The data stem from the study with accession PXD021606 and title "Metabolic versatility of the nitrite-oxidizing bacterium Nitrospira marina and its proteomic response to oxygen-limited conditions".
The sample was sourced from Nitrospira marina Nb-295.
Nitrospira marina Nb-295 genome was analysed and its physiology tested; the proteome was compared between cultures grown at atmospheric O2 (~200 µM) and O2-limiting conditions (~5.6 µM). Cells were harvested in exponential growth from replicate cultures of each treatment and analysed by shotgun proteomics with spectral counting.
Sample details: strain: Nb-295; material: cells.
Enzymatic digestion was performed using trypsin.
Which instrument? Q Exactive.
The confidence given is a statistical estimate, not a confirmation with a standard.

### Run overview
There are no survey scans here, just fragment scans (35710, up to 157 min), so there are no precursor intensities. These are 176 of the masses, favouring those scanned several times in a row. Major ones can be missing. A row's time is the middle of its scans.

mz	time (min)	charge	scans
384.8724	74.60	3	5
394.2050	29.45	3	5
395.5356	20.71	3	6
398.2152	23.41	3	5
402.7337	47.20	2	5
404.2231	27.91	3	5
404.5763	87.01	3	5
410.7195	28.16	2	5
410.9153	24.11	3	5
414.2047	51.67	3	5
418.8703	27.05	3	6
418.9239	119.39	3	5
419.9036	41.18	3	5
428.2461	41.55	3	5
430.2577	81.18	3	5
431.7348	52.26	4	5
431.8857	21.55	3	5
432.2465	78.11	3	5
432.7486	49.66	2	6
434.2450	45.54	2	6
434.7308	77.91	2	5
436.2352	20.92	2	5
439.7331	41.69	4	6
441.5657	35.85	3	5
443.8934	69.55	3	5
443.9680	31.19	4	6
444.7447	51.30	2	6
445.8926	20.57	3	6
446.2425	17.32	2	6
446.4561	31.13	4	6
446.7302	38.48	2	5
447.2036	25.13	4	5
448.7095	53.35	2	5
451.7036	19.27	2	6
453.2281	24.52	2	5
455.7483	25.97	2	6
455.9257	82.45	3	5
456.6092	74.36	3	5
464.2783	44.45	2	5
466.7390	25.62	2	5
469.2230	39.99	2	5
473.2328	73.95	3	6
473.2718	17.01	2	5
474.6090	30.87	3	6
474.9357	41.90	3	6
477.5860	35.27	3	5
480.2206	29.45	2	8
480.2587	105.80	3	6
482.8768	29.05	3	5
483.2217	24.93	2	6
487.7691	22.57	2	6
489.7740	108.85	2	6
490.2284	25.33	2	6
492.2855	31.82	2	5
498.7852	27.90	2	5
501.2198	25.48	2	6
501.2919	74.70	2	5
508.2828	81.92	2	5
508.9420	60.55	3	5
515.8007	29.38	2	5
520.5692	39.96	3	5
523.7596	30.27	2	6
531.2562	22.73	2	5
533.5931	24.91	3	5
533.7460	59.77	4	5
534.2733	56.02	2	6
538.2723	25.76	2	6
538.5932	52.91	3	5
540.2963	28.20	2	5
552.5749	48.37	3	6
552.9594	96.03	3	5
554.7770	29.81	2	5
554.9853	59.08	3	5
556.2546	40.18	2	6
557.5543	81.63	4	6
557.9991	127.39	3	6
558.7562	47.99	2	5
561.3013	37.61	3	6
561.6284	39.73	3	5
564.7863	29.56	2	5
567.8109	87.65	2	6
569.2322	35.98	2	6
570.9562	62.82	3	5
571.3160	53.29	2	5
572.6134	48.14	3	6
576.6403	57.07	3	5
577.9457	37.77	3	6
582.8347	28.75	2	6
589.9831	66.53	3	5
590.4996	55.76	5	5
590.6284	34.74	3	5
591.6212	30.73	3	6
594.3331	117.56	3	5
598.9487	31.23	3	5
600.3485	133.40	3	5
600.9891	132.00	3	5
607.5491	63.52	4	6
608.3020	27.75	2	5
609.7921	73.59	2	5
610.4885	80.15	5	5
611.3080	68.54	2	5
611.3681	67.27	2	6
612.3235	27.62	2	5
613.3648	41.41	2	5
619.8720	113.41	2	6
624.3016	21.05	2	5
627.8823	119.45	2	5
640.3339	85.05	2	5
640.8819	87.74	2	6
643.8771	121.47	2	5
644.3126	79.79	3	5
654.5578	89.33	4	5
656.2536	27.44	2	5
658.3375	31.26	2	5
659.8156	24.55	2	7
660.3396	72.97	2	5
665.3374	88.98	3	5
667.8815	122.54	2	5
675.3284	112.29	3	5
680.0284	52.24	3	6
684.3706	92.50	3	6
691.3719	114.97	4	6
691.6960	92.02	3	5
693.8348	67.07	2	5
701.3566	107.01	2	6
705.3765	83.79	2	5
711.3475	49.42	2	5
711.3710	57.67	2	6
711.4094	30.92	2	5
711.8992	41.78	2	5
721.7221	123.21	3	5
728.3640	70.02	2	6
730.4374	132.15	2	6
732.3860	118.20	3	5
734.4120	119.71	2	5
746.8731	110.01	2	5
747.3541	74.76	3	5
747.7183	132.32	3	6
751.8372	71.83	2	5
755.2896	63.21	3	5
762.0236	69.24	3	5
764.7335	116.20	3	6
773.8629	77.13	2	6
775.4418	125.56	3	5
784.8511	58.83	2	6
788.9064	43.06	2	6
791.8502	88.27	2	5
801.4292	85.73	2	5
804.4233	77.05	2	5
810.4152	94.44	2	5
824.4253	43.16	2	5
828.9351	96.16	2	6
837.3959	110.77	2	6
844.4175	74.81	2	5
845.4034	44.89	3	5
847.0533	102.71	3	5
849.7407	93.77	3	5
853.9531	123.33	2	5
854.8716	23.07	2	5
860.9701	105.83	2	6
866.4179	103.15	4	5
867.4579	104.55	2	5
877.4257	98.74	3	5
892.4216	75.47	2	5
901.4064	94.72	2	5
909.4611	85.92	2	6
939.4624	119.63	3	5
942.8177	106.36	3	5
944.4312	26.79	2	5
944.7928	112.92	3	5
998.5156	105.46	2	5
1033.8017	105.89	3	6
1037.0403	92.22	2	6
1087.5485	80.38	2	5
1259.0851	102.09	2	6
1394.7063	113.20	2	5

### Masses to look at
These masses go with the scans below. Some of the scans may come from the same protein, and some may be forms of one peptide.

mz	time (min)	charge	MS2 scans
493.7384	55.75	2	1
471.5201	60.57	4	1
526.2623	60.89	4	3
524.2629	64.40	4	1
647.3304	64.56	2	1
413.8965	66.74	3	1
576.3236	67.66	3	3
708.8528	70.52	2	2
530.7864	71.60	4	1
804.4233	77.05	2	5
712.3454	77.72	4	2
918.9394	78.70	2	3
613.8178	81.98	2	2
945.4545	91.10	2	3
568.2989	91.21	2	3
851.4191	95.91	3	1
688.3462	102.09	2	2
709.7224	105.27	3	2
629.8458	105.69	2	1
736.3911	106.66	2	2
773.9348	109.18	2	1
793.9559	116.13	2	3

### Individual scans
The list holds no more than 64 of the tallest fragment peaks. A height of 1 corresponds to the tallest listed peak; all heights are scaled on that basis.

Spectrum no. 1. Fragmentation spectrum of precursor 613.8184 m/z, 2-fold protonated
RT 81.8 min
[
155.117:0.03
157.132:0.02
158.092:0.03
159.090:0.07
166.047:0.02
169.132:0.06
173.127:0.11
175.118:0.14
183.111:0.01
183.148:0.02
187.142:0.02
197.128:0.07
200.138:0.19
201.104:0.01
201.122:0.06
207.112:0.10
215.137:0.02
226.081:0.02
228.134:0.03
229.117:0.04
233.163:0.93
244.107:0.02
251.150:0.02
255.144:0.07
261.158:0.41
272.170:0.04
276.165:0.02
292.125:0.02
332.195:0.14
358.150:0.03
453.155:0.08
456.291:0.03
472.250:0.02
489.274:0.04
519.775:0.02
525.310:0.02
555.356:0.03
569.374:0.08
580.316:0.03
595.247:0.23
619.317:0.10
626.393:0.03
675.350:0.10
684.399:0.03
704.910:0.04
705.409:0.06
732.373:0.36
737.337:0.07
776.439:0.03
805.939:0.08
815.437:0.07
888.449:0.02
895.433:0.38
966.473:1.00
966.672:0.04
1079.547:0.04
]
Ion assignments:
mz,ion
175.12,y(1)
276.17,y(2)
489.27,y(4)
675.35,y(5)
732.37,y(6)
895.43,y(7)
966.47,y(8)
1079.55,y(9)
261.16,b(2)
332.20,b(3)
158.09,y(1)-NH3
472.25,y(4)-NH3
233.16,a(2)
173.13,internal VT-CO
183.11,internal VT-H2O
201.12,internal VT
244.11,internal GW
292.13,internal AYG
358.15,internal GWN
159.09,W immonium
Possible identities:
#1 FIAYGWNVTR - 0.99

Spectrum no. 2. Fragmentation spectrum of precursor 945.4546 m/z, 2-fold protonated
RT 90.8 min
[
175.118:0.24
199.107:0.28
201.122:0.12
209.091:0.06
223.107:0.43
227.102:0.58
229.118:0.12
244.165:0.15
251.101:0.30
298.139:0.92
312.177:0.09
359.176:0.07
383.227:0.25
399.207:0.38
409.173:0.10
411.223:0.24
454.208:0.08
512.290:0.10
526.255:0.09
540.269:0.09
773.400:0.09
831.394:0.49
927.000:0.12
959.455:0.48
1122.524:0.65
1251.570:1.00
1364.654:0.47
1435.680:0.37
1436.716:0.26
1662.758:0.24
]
Ion assignments:
mz,ion
175.12,y(1)
312.18,y(2)
399.21,y(3)
512.29,y(4)
773.40,y(6)
959.46,y(8)
1122.52,y(9)
1251.57,y(10)
1364.65,y(11)
1435.68,y(12)
831.39,y(14)^2+
229.12,b(2)
526.26,b(5)
201.12,a(2)
199.11,internal EP-CO
209.09,internal EP-H2O
227.10,internal EP
298.14,internal PEA
411.22,internal PEAI
Possible identities:
#1 VEPEAIEYGENFISHR - 0.99

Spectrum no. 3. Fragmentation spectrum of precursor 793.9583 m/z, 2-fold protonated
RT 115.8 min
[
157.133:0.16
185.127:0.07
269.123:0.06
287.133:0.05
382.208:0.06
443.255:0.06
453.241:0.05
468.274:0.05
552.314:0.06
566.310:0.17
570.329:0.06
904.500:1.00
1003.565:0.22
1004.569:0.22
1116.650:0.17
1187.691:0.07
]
Ion assignments: no assignments
Possible identities: no reliable match

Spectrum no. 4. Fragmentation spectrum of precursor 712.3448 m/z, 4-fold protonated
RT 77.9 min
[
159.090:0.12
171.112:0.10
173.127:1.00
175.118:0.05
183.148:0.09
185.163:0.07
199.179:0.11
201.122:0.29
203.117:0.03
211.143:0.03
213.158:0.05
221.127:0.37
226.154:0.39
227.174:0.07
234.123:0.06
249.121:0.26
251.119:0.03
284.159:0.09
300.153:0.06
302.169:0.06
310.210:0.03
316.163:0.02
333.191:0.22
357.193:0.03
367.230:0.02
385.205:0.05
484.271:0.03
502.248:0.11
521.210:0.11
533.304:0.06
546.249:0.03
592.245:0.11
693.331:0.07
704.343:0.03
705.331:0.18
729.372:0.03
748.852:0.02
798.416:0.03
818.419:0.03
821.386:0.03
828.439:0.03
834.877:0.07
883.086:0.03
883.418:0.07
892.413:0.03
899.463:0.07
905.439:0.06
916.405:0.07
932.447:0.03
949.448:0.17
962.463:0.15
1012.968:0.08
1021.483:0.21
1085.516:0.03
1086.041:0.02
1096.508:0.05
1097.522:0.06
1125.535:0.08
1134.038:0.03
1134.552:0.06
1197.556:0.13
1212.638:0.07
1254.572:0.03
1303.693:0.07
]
Ion assignments: no assignments
Possible identities: no reliable match

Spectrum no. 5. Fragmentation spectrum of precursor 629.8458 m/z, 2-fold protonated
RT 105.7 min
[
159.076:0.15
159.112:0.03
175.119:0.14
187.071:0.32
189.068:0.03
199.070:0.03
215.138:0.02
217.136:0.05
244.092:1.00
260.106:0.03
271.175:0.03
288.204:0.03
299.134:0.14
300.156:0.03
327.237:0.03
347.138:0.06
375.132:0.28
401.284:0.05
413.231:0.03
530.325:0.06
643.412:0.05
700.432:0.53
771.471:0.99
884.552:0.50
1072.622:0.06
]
Ion assignments:
mz,ion
175.12,y(1)
288.20,y(2)
530.33,y(4)
643.41,y(5)
700.43,y(6)
771.47,y(7)
884.55,y(8)
1072.62,y(10)
187.07,b(2)
244.09,b(3)
375.13,b(4)
271.18,y(2)-NH3
159.08,a(2)
347.14,a(4)
189.07,internal GM
260.11,internal AGM
Possible identities:
#1 DAGMIAGLE[+14.0157]VLR - 0.50

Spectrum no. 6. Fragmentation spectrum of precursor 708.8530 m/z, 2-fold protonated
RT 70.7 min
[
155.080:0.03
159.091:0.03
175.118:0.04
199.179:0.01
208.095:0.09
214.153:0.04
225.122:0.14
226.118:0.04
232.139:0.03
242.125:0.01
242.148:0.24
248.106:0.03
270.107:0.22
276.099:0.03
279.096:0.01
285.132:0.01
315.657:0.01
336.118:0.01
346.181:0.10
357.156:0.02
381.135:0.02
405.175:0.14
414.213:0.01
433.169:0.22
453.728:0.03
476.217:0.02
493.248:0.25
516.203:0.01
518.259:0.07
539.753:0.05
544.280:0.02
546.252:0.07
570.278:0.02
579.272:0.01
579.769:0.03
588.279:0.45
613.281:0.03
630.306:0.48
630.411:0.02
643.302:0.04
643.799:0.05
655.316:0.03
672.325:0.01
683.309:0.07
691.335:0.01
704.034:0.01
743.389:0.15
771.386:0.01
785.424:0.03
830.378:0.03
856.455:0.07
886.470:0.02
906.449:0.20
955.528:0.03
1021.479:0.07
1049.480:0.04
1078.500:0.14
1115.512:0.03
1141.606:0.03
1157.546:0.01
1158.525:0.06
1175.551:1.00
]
Ion assignments:
mz,ion
175.12,y(1)
232.14,y(2)
346.18,y(3)
493.25,y(4)
630.31,y(5)
743.39,y(6)
906.45,y(7)
453.73,y(7)^2+
1021.48,y(8)
1078.50,y(9)
539.75,y(9)^2+
1175.55,y(10)
588.28,y(10)^2+
242.15,b(2)
476.22,y(4)-NH3
613.28,y(5)-NH3
1157.55,y(10)-H2O
1158.53,y(10)-NH3
579.27,y(10)-H2O^2+
579.77,y(10)-NH3^2+
643.30,y(11)-H2O^2+
643.80,y(11)-NH3^2+
225.12,b(2)-NH3
214.15,a(2)
155.08,internal PG
226.12,internal QP
270.11,internal PGD
279.10,internal DY
285.13,internal HF
336.12,internal GDY
414.21,internal YIH
433.17,internal PGDY
546.25,internal PGDYI
683.31,internal PGDYIH
Possible identities:
#1 LQPGDYIHFNGR - 0.99

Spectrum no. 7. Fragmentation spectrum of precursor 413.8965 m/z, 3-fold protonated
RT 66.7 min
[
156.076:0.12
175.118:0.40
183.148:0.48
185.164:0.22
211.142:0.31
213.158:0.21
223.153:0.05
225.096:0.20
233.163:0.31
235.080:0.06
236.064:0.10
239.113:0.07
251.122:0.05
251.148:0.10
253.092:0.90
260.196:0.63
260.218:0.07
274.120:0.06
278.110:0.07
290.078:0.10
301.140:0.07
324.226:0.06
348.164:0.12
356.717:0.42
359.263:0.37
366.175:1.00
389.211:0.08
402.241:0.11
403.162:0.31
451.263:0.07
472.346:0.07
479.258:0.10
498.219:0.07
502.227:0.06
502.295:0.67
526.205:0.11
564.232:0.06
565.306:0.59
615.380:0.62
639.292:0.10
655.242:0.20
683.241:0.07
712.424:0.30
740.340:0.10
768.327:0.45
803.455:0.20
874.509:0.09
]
Ion assignments:
mz,ion
260.20,y(2)
359.26,y(3)
472.35,y(4)
874.51,y(7)
366.18,b(3)
479.26,b(4)
639.29,b(5)
768.33,b(6)
348.16,b(3)-H2O
451.26,a(4)
740.34,a(6)
403.16,internal IC[+57.0215]E
502.23,internal C[+57.0215]EIV
526.21,internal DHIC[+57.0215]
Possible identities:
#1 LDHIC[+57.0215]EIVLK - 0.99

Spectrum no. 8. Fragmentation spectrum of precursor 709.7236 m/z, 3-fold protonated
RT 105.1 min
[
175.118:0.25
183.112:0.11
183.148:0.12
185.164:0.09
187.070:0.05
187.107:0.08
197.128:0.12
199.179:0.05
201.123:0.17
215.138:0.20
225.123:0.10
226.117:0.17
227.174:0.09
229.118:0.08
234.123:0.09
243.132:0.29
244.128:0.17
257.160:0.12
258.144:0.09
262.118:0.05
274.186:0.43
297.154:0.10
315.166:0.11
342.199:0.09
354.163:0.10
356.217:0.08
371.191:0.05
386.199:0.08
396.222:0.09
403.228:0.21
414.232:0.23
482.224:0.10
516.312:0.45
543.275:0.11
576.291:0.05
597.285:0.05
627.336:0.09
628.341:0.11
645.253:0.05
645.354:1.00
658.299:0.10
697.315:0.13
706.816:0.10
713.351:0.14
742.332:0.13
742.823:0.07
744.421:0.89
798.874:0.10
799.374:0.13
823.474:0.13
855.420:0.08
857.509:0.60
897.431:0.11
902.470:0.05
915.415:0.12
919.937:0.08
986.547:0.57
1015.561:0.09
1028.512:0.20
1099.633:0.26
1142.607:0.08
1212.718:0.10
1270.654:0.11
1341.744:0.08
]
Ion assignments: no assignments
Possible identities: no reliable match

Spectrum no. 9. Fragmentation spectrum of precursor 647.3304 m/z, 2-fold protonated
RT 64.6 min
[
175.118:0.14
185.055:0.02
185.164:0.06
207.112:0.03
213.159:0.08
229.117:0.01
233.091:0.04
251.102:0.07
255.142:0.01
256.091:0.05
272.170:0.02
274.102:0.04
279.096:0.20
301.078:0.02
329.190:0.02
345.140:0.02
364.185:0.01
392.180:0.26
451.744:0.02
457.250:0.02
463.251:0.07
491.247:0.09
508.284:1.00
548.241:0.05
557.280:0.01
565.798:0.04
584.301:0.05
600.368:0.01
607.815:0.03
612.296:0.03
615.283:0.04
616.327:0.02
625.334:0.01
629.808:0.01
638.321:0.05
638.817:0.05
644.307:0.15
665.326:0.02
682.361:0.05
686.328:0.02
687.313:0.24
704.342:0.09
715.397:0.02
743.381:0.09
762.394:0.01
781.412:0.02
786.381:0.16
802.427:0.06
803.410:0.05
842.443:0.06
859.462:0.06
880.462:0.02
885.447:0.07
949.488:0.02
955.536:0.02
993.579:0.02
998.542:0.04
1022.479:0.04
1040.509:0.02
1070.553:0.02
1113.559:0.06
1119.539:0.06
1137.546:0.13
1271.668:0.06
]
Ion assignments: no assignments
Possible identities: no peptide assigned

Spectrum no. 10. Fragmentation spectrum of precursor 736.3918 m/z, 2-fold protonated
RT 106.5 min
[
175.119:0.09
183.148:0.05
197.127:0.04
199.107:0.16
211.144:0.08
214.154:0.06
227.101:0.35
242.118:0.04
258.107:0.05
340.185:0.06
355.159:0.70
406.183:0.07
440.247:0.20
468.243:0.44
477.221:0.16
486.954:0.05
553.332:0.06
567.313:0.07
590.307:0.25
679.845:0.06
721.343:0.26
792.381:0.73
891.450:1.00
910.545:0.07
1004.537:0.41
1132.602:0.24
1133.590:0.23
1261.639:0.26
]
Ion assignments:
mz,ion
175.12,y(1)
1004.54,y(9)
1132.60,y(10)
1261.64,y(11)
679.85,y(12)^2+
211.14,b(2)
340.19,b(3)
468.24,b(4)
567.31,b(5)
183.15,a(2)
440.25,a(4)
355.16,internal PEQ
Possible identities:
#1 IPEQVVAMLAC[+71.0371]AR - 0.65

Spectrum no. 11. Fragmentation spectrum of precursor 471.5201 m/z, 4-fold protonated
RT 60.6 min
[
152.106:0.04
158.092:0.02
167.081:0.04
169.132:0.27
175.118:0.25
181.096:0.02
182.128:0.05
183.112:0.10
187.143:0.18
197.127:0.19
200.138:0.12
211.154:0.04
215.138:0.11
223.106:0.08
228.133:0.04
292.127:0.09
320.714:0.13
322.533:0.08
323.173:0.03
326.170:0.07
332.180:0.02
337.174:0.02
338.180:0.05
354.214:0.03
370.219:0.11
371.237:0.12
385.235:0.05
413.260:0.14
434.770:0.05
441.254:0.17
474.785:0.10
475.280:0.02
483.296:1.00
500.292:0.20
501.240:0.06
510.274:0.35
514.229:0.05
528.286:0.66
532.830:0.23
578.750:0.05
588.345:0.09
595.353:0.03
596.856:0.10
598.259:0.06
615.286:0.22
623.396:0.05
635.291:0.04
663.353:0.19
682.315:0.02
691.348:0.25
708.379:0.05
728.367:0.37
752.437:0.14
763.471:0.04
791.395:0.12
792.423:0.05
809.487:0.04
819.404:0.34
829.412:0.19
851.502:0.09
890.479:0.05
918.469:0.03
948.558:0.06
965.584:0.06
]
Ion assignments: no assignments
Possible identities: no confident match

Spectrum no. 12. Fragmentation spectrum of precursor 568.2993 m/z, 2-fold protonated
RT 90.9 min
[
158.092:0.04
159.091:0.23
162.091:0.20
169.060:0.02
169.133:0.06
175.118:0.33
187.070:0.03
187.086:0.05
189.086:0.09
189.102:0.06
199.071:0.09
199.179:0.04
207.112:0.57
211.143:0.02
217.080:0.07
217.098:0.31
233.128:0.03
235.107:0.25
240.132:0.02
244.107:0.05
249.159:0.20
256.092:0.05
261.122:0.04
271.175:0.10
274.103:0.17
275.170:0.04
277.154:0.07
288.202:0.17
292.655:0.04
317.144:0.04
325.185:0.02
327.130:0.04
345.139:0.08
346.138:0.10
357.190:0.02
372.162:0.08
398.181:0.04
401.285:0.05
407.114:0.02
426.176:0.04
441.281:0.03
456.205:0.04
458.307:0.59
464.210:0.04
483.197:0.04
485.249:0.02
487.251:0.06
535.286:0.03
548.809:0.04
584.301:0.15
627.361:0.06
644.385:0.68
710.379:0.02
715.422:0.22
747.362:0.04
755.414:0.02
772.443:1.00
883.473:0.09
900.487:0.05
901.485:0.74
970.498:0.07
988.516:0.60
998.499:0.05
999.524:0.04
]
Ion assignments:
mz,ion
175.12,y(1)
288.20,y(2)
401.29,y(3)
458.31,y(4)
644.39,y(5)
715.42,y(6)
772.44,y(7)
901.49,y(8)
988.52,y(9)
235.11,b(2)
158.09,y(1)-NH3
271.18,y(2)-NH3
441.28,y(4)-NH3
627.36,y(5)-NH3
755.41,y(7)-NH3
883.47,y(8)-H2O
970.50,y(9)-H2O
217.10,b(2)-H2O
346.14,b(3)-H2O
207.11,a(2)
169.06,internal EG-H2O
187.07,internal EG
189.09,internal SE-CO
199.07,internal SE-H2O
217.08,internal SE
244.11,internal WG
256.09,internal SEG-H2O
274.10,internal SEG
345.14,internal SEGA
357.19,internal WGI
372.16,internal GAWG
159.09,W immonium
Possible identities:
#1 FSEGAWGILR - 0.99

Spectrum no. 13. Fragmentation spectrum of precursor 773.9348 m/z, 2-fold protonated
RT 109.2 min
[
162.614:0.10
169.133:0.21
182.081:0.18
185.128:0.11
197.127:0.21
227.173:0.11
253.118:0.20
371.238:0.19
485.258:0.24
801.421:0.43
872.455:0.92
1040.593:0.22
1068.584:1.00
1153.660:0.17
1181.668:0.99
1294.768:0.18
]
Ion assignments:
mz,ion
182.08,y(1)
253.12,y(2)
371.24,b(3)
801.42,b(7)
872.46,b(8)
485.26,b(9)^2+
1068.58,b(10)
1181.67,b(11)
1294.77,b(12)
1040.59,a(10)
169.13,internal PV-CO
185.13,internal LA
197.13,internal PV
227.17,internal LL
Possible identities:
#1 RLTPGFEAPVLLAY - 0.99

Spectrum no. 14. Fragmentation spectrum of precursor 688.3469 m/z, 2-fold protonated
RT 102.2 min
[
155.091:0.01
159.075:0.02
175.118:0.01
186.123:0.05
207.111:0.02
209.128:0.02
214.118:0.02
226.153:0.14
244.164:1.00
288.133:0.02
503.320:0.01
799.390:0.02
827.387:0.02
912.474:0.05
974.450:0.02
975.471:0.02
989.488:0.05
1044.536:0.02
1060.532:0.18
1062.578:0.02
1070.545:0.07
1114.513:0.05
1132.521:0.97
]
Ion assignments:
mz,ion
244.16,y(2)
799.39,y(7)
912.47,y(8)
1070.55,y(10)
159.08,b(2)
1132.52,b(11)
226.15,y(2)-H2O
288.13,b(3)-H2O
1114.51,b(11)-H2O
Possible identities:
#1 ASFSAISLAFDPK plus a sodium ion in place of a proton (+21.982 Da), site not determined - 0.40

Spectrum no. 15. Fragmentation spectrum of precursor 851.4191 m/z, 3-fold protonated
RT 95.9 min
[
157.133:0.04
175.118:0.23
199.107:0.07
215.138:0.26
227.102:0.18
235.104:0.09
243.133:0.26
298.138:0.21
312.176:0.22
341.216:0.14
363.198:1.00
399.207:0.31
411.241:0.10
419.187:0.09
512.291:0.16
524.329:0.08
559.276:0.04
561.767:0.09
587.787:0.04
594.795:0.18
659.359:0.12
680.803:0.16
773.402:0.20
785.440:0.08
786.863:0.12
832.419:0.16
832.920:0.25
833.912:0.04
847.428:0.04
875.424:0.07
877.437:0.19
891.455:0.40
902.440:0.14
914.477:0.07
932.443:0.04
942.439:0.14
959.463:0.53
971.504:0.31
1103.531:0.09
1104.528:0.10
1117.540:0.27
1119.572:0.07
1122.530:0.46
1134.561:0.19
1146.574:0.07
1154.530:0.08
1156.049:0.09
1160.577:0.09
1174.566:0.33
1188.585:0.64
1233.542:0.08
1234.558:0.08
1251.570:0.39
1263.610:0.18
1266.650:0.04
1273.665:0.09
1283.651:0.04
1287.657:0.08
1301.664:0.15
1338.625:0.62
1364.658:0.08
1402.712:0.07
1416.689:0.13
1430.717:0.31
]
Ion assignments:
mz,ion
175.12,y(1)
312.18,y(2)
399.21,y(3)
512.29,y(4)
659.36,y(5)
773.40,y(6)
902.44,y(7)
959.46,y(8)
1122.53,y(9)
561.77,y(9)^2+
1251.57,y(10)
1364.66,y(11)
243.13,b(2)
891.46,b(7)
1117.54,b(9)
559.28,b(9)^2+
1188.59,b(10)
594.80,b(10)^2+
1301.66,b(11)
1430.72,b(12)
942.44,y(8)-NH3
1103.53,y(18)-NH3^2+
1283.65,b(11)-H2O
215.14,a(2)
1273.67,a(11)
1402.71,a(12)
199.11,internal PE-CO
227.10,internal PE
298.14,internal PEA
Possible identities:
#1 LESYRVE[+14.0157]PEAIEYGENFISHR - 0.35
#2 LESYR[+14.0157]VEPEAIEYGENFISHR - 0.30
#3 LESYRVEPE[+14.0157]AIEYGENFISHR - 0.15

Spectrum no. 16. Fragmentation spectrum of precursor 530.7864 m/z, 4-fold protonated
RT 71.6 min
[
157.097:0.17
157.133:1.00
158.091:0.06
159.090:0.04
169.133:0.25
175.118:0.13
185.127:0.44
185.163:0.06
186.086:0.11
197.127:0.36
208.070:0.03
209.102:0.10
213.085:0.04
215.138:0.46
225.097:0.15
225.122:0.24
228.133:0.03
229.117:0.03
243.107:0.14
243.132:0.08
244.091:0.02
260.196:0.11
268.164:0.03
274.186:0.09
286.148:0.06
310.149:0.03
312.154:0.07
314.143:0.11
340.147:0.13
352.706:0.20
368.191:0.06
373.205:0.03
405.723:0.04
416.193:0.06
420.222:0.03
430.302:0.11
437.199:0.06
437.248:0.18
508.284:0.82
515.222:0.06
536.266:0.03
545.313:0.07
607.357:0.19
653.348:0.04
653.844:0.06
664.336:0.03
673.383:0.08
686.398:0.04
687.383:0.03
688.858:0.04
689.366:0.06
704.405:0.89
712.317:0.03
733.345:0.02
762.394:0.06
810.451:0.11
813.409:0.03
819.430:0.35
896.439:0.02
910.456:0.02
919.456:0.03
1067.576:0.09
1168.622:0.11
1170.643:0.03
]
Ion assignments:
mz,ion
260.20,y(2)
430.30,y(4)
673.38,y(6)
810.45,y(7)
405.72,y(7)^2+
1067.58,y(10)
1168.62,y(11)
653.35,y(12)^2+
688.86,y(13)^2+
762.39,y(14)^2+
185.13,b(2)
910.46,y(18)-NH3^2+
508.28,b(6)-H2O
157.13,a(2)
228.13,internal VGA
243.11,internal GAN
310.15,internal AHT
314.14,internal GANA
Possible identities:
#1 AIVGANAFAHTSGIHQDGLLK - 0.99

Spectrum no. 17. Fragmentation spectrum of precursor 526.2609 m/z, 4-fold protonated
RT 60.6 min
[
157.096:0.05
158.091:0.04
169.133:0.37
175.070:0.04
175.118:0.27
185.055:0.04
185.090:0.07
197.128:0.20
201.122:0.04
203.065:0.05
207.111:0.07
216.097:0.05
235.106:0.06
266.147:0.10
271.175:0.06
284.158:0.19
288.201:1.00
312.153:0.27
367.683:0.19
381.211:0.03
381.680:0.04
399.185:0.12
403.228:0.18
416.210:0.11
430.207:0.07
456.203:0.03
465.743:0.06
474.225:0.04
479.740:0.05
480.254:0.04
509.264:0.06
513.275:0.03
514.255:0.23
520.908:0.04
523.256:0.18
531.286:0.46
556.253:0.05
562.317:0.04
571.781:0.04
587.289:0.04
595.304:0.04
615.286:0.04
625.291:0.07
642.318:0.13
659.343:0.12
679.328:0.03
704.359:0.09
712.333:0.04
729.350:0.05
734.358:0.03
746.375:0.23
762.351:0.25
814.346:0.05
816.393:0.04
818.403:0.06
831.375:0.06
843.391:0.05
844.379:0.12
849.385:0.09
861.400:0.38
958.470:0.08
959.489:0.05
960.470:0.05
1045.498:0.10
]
Ion assignments:
mz,ion
175.12,y(1)
288.20,y(2)
403.23,y(3)
531.29,y(4)
266.15,y(4)^2+
659.34,y(5)
615.29,b(5)
762.35,b(6)
381.68,b(6)^2+
430.21,b(7)^2+
958.47,b(8)
479.74,b(8)^2+
158.09,y(1)-NH3
271.18,y(2)-NH3
513.28,y(4)-H2O
514.26,y(4)-NH3
642.32,y(5)-NH3
587.29,a(5)
734.36,a(6)
169.13,internal PV-CO
197.13,internal PV
Possible identities:
#1 HKEGYFPVAPTDTQQDIR - 0.99

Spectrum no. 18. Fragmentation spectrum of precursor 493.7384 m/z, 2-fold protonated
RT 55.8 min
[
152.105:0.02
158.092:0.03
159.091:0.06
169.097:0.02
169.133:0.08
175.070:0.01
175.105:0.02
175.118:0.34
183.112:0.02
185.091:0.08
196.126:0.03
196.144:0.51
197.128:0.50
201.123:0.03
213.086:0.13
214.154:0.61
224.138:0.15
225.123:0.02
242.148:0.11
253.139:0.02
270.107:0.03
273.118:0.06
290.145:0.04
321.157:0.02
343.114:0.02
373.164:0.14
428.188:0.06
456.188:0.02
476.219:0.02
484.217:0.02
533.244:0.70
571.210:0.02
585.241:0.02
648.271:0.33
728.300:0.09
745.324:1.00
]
Ion assignments:
mz,ion
175.12,y(1)
290.15,y(2)
476.22,y(3)
533.24,y(4)
648.27,y(5)
745.32,y(6)
373.16,y(6)^2+
242.15,b(2)
158.09,y(1)-NH3
273.12,y(2)-NH3
728.30,y(6)-NH3
224.14,b(2)-H2O
225.12,b(2)-NH3
214.15,a(2)
185.09,internal PD-CO
213.09,internal PD
270.11,internal PDG
456.19,internal PDGW
571.21,internal PDGWD
159.09,W immonium
Possible identities:
#1 QLPDGWDR - 0.95

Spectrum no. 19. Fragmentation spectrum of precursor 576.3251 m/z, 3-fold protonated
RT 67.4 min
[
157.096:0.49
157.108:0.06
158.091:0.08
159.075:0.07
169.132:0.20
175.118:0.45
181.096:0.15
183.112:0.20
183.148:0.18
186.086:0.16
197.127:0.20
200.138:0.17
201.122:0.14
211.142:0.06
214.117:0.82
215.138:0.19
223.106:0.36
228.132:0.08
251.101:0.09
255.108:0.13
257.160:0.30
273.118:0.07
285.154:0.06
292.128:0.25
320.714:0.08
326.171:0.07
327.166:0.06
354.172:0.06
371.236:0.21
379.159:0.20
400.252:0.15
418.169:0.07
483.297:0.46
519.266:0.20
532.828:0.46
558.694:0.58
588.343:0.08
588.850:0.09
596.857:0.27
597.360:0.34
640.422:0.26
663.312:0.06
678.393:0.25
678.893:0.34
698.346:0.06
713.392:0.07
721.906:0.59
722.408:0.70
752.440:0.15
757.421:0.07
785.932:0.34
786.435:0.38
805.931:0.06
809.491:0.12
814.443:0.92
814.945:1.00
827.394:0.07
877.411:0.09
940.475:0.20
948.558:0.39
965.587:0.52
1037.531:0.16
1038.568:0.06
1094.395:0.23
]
Ion assignments:
mz,ion
175.12,y(1)
965.59,y(8)
483.30,y(8)^2+
532.83,y(9)^2+
596.86,y(10)^2+
678.39,y(11)^2+
721.91,y(12)^2+
757.42,y(13)^2+
785.93,y(14)^2+
814.44,y(15)^2+
157.10,b(2)
214.12,b(3)
285.15,b(4)
663.31,b(7)
157.11,y(1)-H2O
158.09,y(1)-NH3
752.44,y(6)-NH3
948.56,y(8)-NH3
588.34,y(10)-NH3^2+
713.39,y(12)-NH3^2+
805.93,y(15)-NH3^2+
354.17,b(5)-H2O
940.48,b(10)-H2O
257.16,a(4)
159.08,internal AS
169.13,internal VP-CO
186.09,internal GGA
197.13,internal VP
200.14,internal QV-CO
223.11,internal SY-CO
228.13,internal QV
251.10,internal SY
273.12,internal GGAS
292.13,internal YQ
379.16,internal SYQ
588.85,y(10)-NH3^2+ M+1
597.36,y(10)^2+ M+1
678.89,y(11)^2+ M+1
722.41,y(12)^2+ M+1
786.44,y(14)^2+ M+1
814.95,y(15)^2+ M+1
Possible identities:
#1 VGGASYQVPVE[+14.0157]IR[+14.0157]PAR - 0.75
#2 VGGASYQVPVEIR[+14.0157]PAR[+14.0157] - 0.05

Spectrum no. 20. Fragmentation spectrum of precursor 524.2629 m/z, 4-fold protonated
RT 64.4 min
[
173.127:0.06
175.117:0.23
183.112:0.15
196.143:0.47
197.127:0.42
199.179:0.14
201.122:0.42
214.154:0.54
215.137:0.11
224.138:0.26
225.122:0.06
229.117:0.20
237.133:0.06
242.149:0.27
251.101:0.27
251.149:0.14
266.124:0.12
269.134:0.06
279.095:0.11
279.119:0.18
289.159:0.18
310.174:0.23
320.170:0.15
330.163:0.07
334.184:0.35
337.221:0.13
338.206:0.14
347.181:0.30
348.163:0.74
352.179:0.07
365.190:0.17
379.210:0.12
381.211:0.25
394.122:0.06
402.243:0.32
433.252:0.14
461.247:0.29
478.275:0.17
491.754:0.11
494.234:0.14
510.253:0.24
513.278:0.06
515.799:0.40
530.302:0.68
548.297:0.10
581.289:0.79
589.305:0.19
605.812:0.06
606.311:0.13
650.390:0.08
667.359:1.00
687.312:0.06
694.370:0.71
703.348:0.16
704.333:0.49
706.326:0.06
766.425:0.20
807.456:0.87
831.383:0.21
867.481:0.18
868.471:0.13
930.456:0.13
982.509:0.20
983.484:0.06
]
Ion assignments:
mz,ion
175.12,y(1)
289.16,y(2)
402.24,y(3)
530.30,y(4)
667.36,y(5)
334.18,y(5)^2+
766.43,y(6)
867.48,y(7)
982.51,y(8)
491.75,y(8)^2+
548.30,y(9)^2+
605.81,y(10)^2+
983.48,y(16)^2+
365.19,b(3)
478.28,b(4)
513.28,y(4)-NH3
347.18,b(3)-H2O
348.16,b(3)-NH3
461.25,b(4)-NH3
589.31,b(5)-NH3
703.35,b(6)-H2O
704.33,b(6)-NH3
352.18,b(6)-H2O^2+
173.13,internal TV-CO
183.11,internal TV-H2O
201.12,internal TV
214.15,internal LQ-CO
229.12,internal DL
237.13,internal VH
242.15,internal LQ
251.10,internal DY-CO
251.15,internal HL
266.12,internal HQ
279.10,internal DY
330.16,internal LDT
394.12,internal DYD
494.23,internal HLQD
Possible identities:
#1 QVHLQDYDLDTVHQINR - 0.99

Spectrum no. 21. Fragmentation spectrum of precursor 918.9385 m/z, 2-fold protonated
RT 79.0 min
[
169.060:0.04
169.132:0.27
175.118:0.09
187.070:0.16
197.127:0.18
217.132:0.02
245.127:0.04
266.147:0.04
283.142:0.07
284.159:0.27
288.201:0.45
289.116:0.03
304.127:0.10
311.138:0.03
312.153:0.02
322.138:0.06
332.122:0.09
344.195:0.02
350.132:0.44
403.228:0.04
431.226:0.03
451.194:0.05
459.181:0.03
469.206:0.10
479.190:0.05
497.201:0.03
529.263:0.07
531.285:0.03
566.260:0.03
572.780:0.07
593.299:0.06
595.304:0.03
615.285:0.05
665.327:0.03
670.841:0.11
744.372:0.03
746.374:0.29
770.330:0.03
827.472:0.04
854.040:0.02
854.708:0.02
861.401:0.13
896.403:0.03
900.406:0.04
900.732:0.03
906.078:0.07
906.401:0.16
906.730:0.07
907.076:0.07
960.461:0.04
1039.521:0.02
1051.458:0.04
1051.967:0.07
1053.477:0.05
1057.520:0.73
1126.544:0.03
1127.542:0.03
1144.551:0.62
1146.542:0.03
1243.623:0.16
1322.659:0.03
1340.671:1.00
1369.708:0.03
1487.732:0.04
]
Compared with scan 17, this peptide measures about 265.15 Da lighter. Recurring here: that scan's y(1), y(2), y(3) and y(4). Moved by the same mass: scan 17's b(5) to 350.13 (b(3) here), b(6) to 497.20 (b(4) here).
Ion assignments:
mz,ion
175.12,y(1)
288.20,y(2)
403.23,y(3)
531.29,y(4)
1144.55,y(10)
572.78,y(10)^2+
1243.62,y(11)
1340.67,y(12)
670.84,y(12)^2+
1487.73,y(13)
744.37,y(13)^2+
187.07,b(2)
350.13,b(3)
497.20,b(4)
861.40,b(8)
1126.54,y(10)-H2O
1322.66,y(12)-H2O
169.06,b(2)-H2O
332.12,b(3)-H2O
479.19,b(4)-H2O
322.14,a(3)
469.21,a(4)
169.13,internal PV-CO
197.13,internal PV
217.13,internal FP-CO
245.13,internal FP
283.14,internal YF-CO
311.14,internal YF
344.20,internal FPV
1127.54,y(10)-H2O M+1
Possible identities:
#1 EGYFPVAPTDTQQDIR - 0.98

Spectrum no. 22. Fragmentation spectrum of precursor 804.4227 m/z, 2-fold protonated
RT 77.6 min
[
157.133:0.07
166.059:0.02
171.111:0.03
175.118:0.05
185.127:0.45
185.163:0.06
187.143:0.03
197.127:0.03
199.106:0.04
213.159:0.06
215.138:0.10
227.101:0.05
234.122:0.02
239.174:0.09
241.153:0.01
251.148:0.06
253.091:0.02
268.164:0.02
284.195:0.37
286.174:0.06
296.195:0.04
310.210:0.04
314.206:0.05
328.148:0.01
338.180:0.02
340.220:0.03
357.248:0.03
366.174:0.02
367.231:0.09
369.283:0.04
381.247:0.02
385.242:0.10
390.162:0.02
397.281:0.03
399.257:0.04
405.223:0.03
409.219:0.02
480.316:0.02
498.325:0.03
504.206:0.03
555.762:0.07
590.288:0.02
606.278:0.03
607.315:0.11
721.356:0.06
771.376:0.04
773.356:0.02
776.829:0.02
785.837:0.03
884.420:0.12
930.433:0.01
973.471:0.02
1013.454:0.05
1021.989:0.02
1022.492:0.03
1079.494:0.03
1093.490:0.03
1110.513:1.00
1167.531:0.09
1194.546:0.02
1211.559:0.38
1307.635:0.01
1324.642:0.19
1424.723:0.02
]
Ion assignments:
mz,ion
175.12,y(1)
338.18,y(2)
409.22,y(3)
607.32,y(5)
721.36,y(6)
884.42,y(7)
1013.45,y(8)
1110.51,y(9)
555.76,y(9)^2+
1211.56,y(10)
606.28,y(10)^2+
1324.64,y(11)
213.16,b(2)
284.20,b(3)
397.28,b(4)
498.33,b(5)
590.29,y(5)-NH3
1093.49,y(9)-NH3
1194.55,y(10)-NH3
480.32,b(5)-H2O
185.16,a(2)
369.28,a(4)
157.13,internal AI-CO
171.11,internal VA
185.13,internal AI
187.14,internal IT-CO
197.13,internal IT-H2O
199.11,internal TP
215.14,internal IT
227.10,internal PE
268.16,internal AIT-H2O
286.17,internal AIT
328.15,internal TPE
385.24,internal VAIT
390.16,internal PEY
504.21,internal PEYN
Possible identities:
#1 IVAITPEYNPTAYR - 0.75

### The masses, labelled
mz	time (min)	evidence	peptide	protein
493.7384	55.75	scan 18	QLPDGWDR	tkt
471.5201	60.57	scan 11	unlabelled	-
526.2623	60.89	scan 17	HKEGYFPVAPTDTQQDIR	glnA
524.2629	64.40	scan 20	QVHLQDYDLDTVHQINR	Nitrate oxidoreductase subunit alpha (A0ABM8RCL4)
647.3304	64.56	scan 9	unlabelled	-
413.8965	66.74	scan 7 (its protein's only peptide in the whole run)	LDHIC[+57.0215]EIVLK	Putative Aldolase, class II (D8PBW9) (rests on one peptide)
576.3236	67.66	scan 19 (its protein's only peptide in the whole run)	VGGASYQVPVE[+14.0157]IR[+14.0157]PAR (uncertain)	rpsG, if the peptide is right (rests on one peptide)
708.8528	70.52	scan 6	LQPGDYIHFNGR	Plastocyanin-like domain-containing protein (A0A0K2GIY6)
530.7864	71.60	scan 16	AIVGANAFAHTSGIHQDGLLK	leuA
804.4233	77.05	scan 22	IVAITPEYNPTAYR (uncertain)	-
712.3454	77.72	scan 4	unlabelled	-
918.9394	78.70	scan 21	EGYFPVAPTDTQQDIR	glnA
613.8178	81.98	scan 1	FIAYGWNVTR	tkt
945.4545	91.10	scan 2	VEPEAIEYGENFISHR	Nitrate oxidoreductase subunit alpha (A0ABM8RCL4)
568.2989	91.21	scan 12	FSEGAWGILR	Plastocyanin-like domain-containing protein (A0A0K2GIY6)
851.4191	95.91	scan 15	LESYRVE[+14.0157]PEAIEYGENFISHR (site uncertain)	Nitrate oxidoreductase subunit alpha (A0ABM8RCL4)
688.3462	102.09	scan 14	ASFSAISLAFDPK, carrying a sodium ion in place of a proton (+21.982 Da) at an undetermined site (only a guess)	a variant or close relative of Plastocyanin-like domain-containing protein (A0A0K2GIY6), if the peptide is right
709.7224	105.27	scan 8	unlabelled	-
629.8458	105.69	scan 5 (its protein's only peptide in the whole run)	DAGMIAGLE[+14.0157]VLR (uncertain)	hscA, if the peptide is right (rests on one peptide)
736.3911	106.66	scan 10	IPEQVVAMLAC[+71.0371]AR (uncertain)	acsA, if the peptide is right
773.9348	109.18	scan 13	RLTPGFEAPVLLAY	glnA
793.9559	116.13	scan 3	unlabelled	-

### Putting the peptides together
- Scans 1 and 18: 2 peptides of Transketolase (tkt, A0ABN7MG16, Nitrospira defluvii). These scans cover residues 222-231 and 352-359 of its 694 residues.
- Scans 2, 15 and 20: 3 peptides of Nitrate oxidoreductase subunit alpha (NSPZN2_180002, A0ABM8RCL4, Nitrospira defluvii). These scans cover residues 488-504 and 825-845 of its 1146 residues.
- Scans 6 and 12: 2 peptides of Plastocyanin-like domain-containing protein (NITMOv2_4529, A0A0K2GIY6, Nitrospira moscoviensis). These scans cover residues 1162-1173 and 1177-1186 of its 1610 residues. Scan 14 may belong here too.
- Scans 13, 17 and 21: 3 peptides of Glutamine synthetase (glnA, A0A0K2G9R8, Nitrospira moscoviensis). These scans cover residues 174-191 and 320-333 of its 469 residues.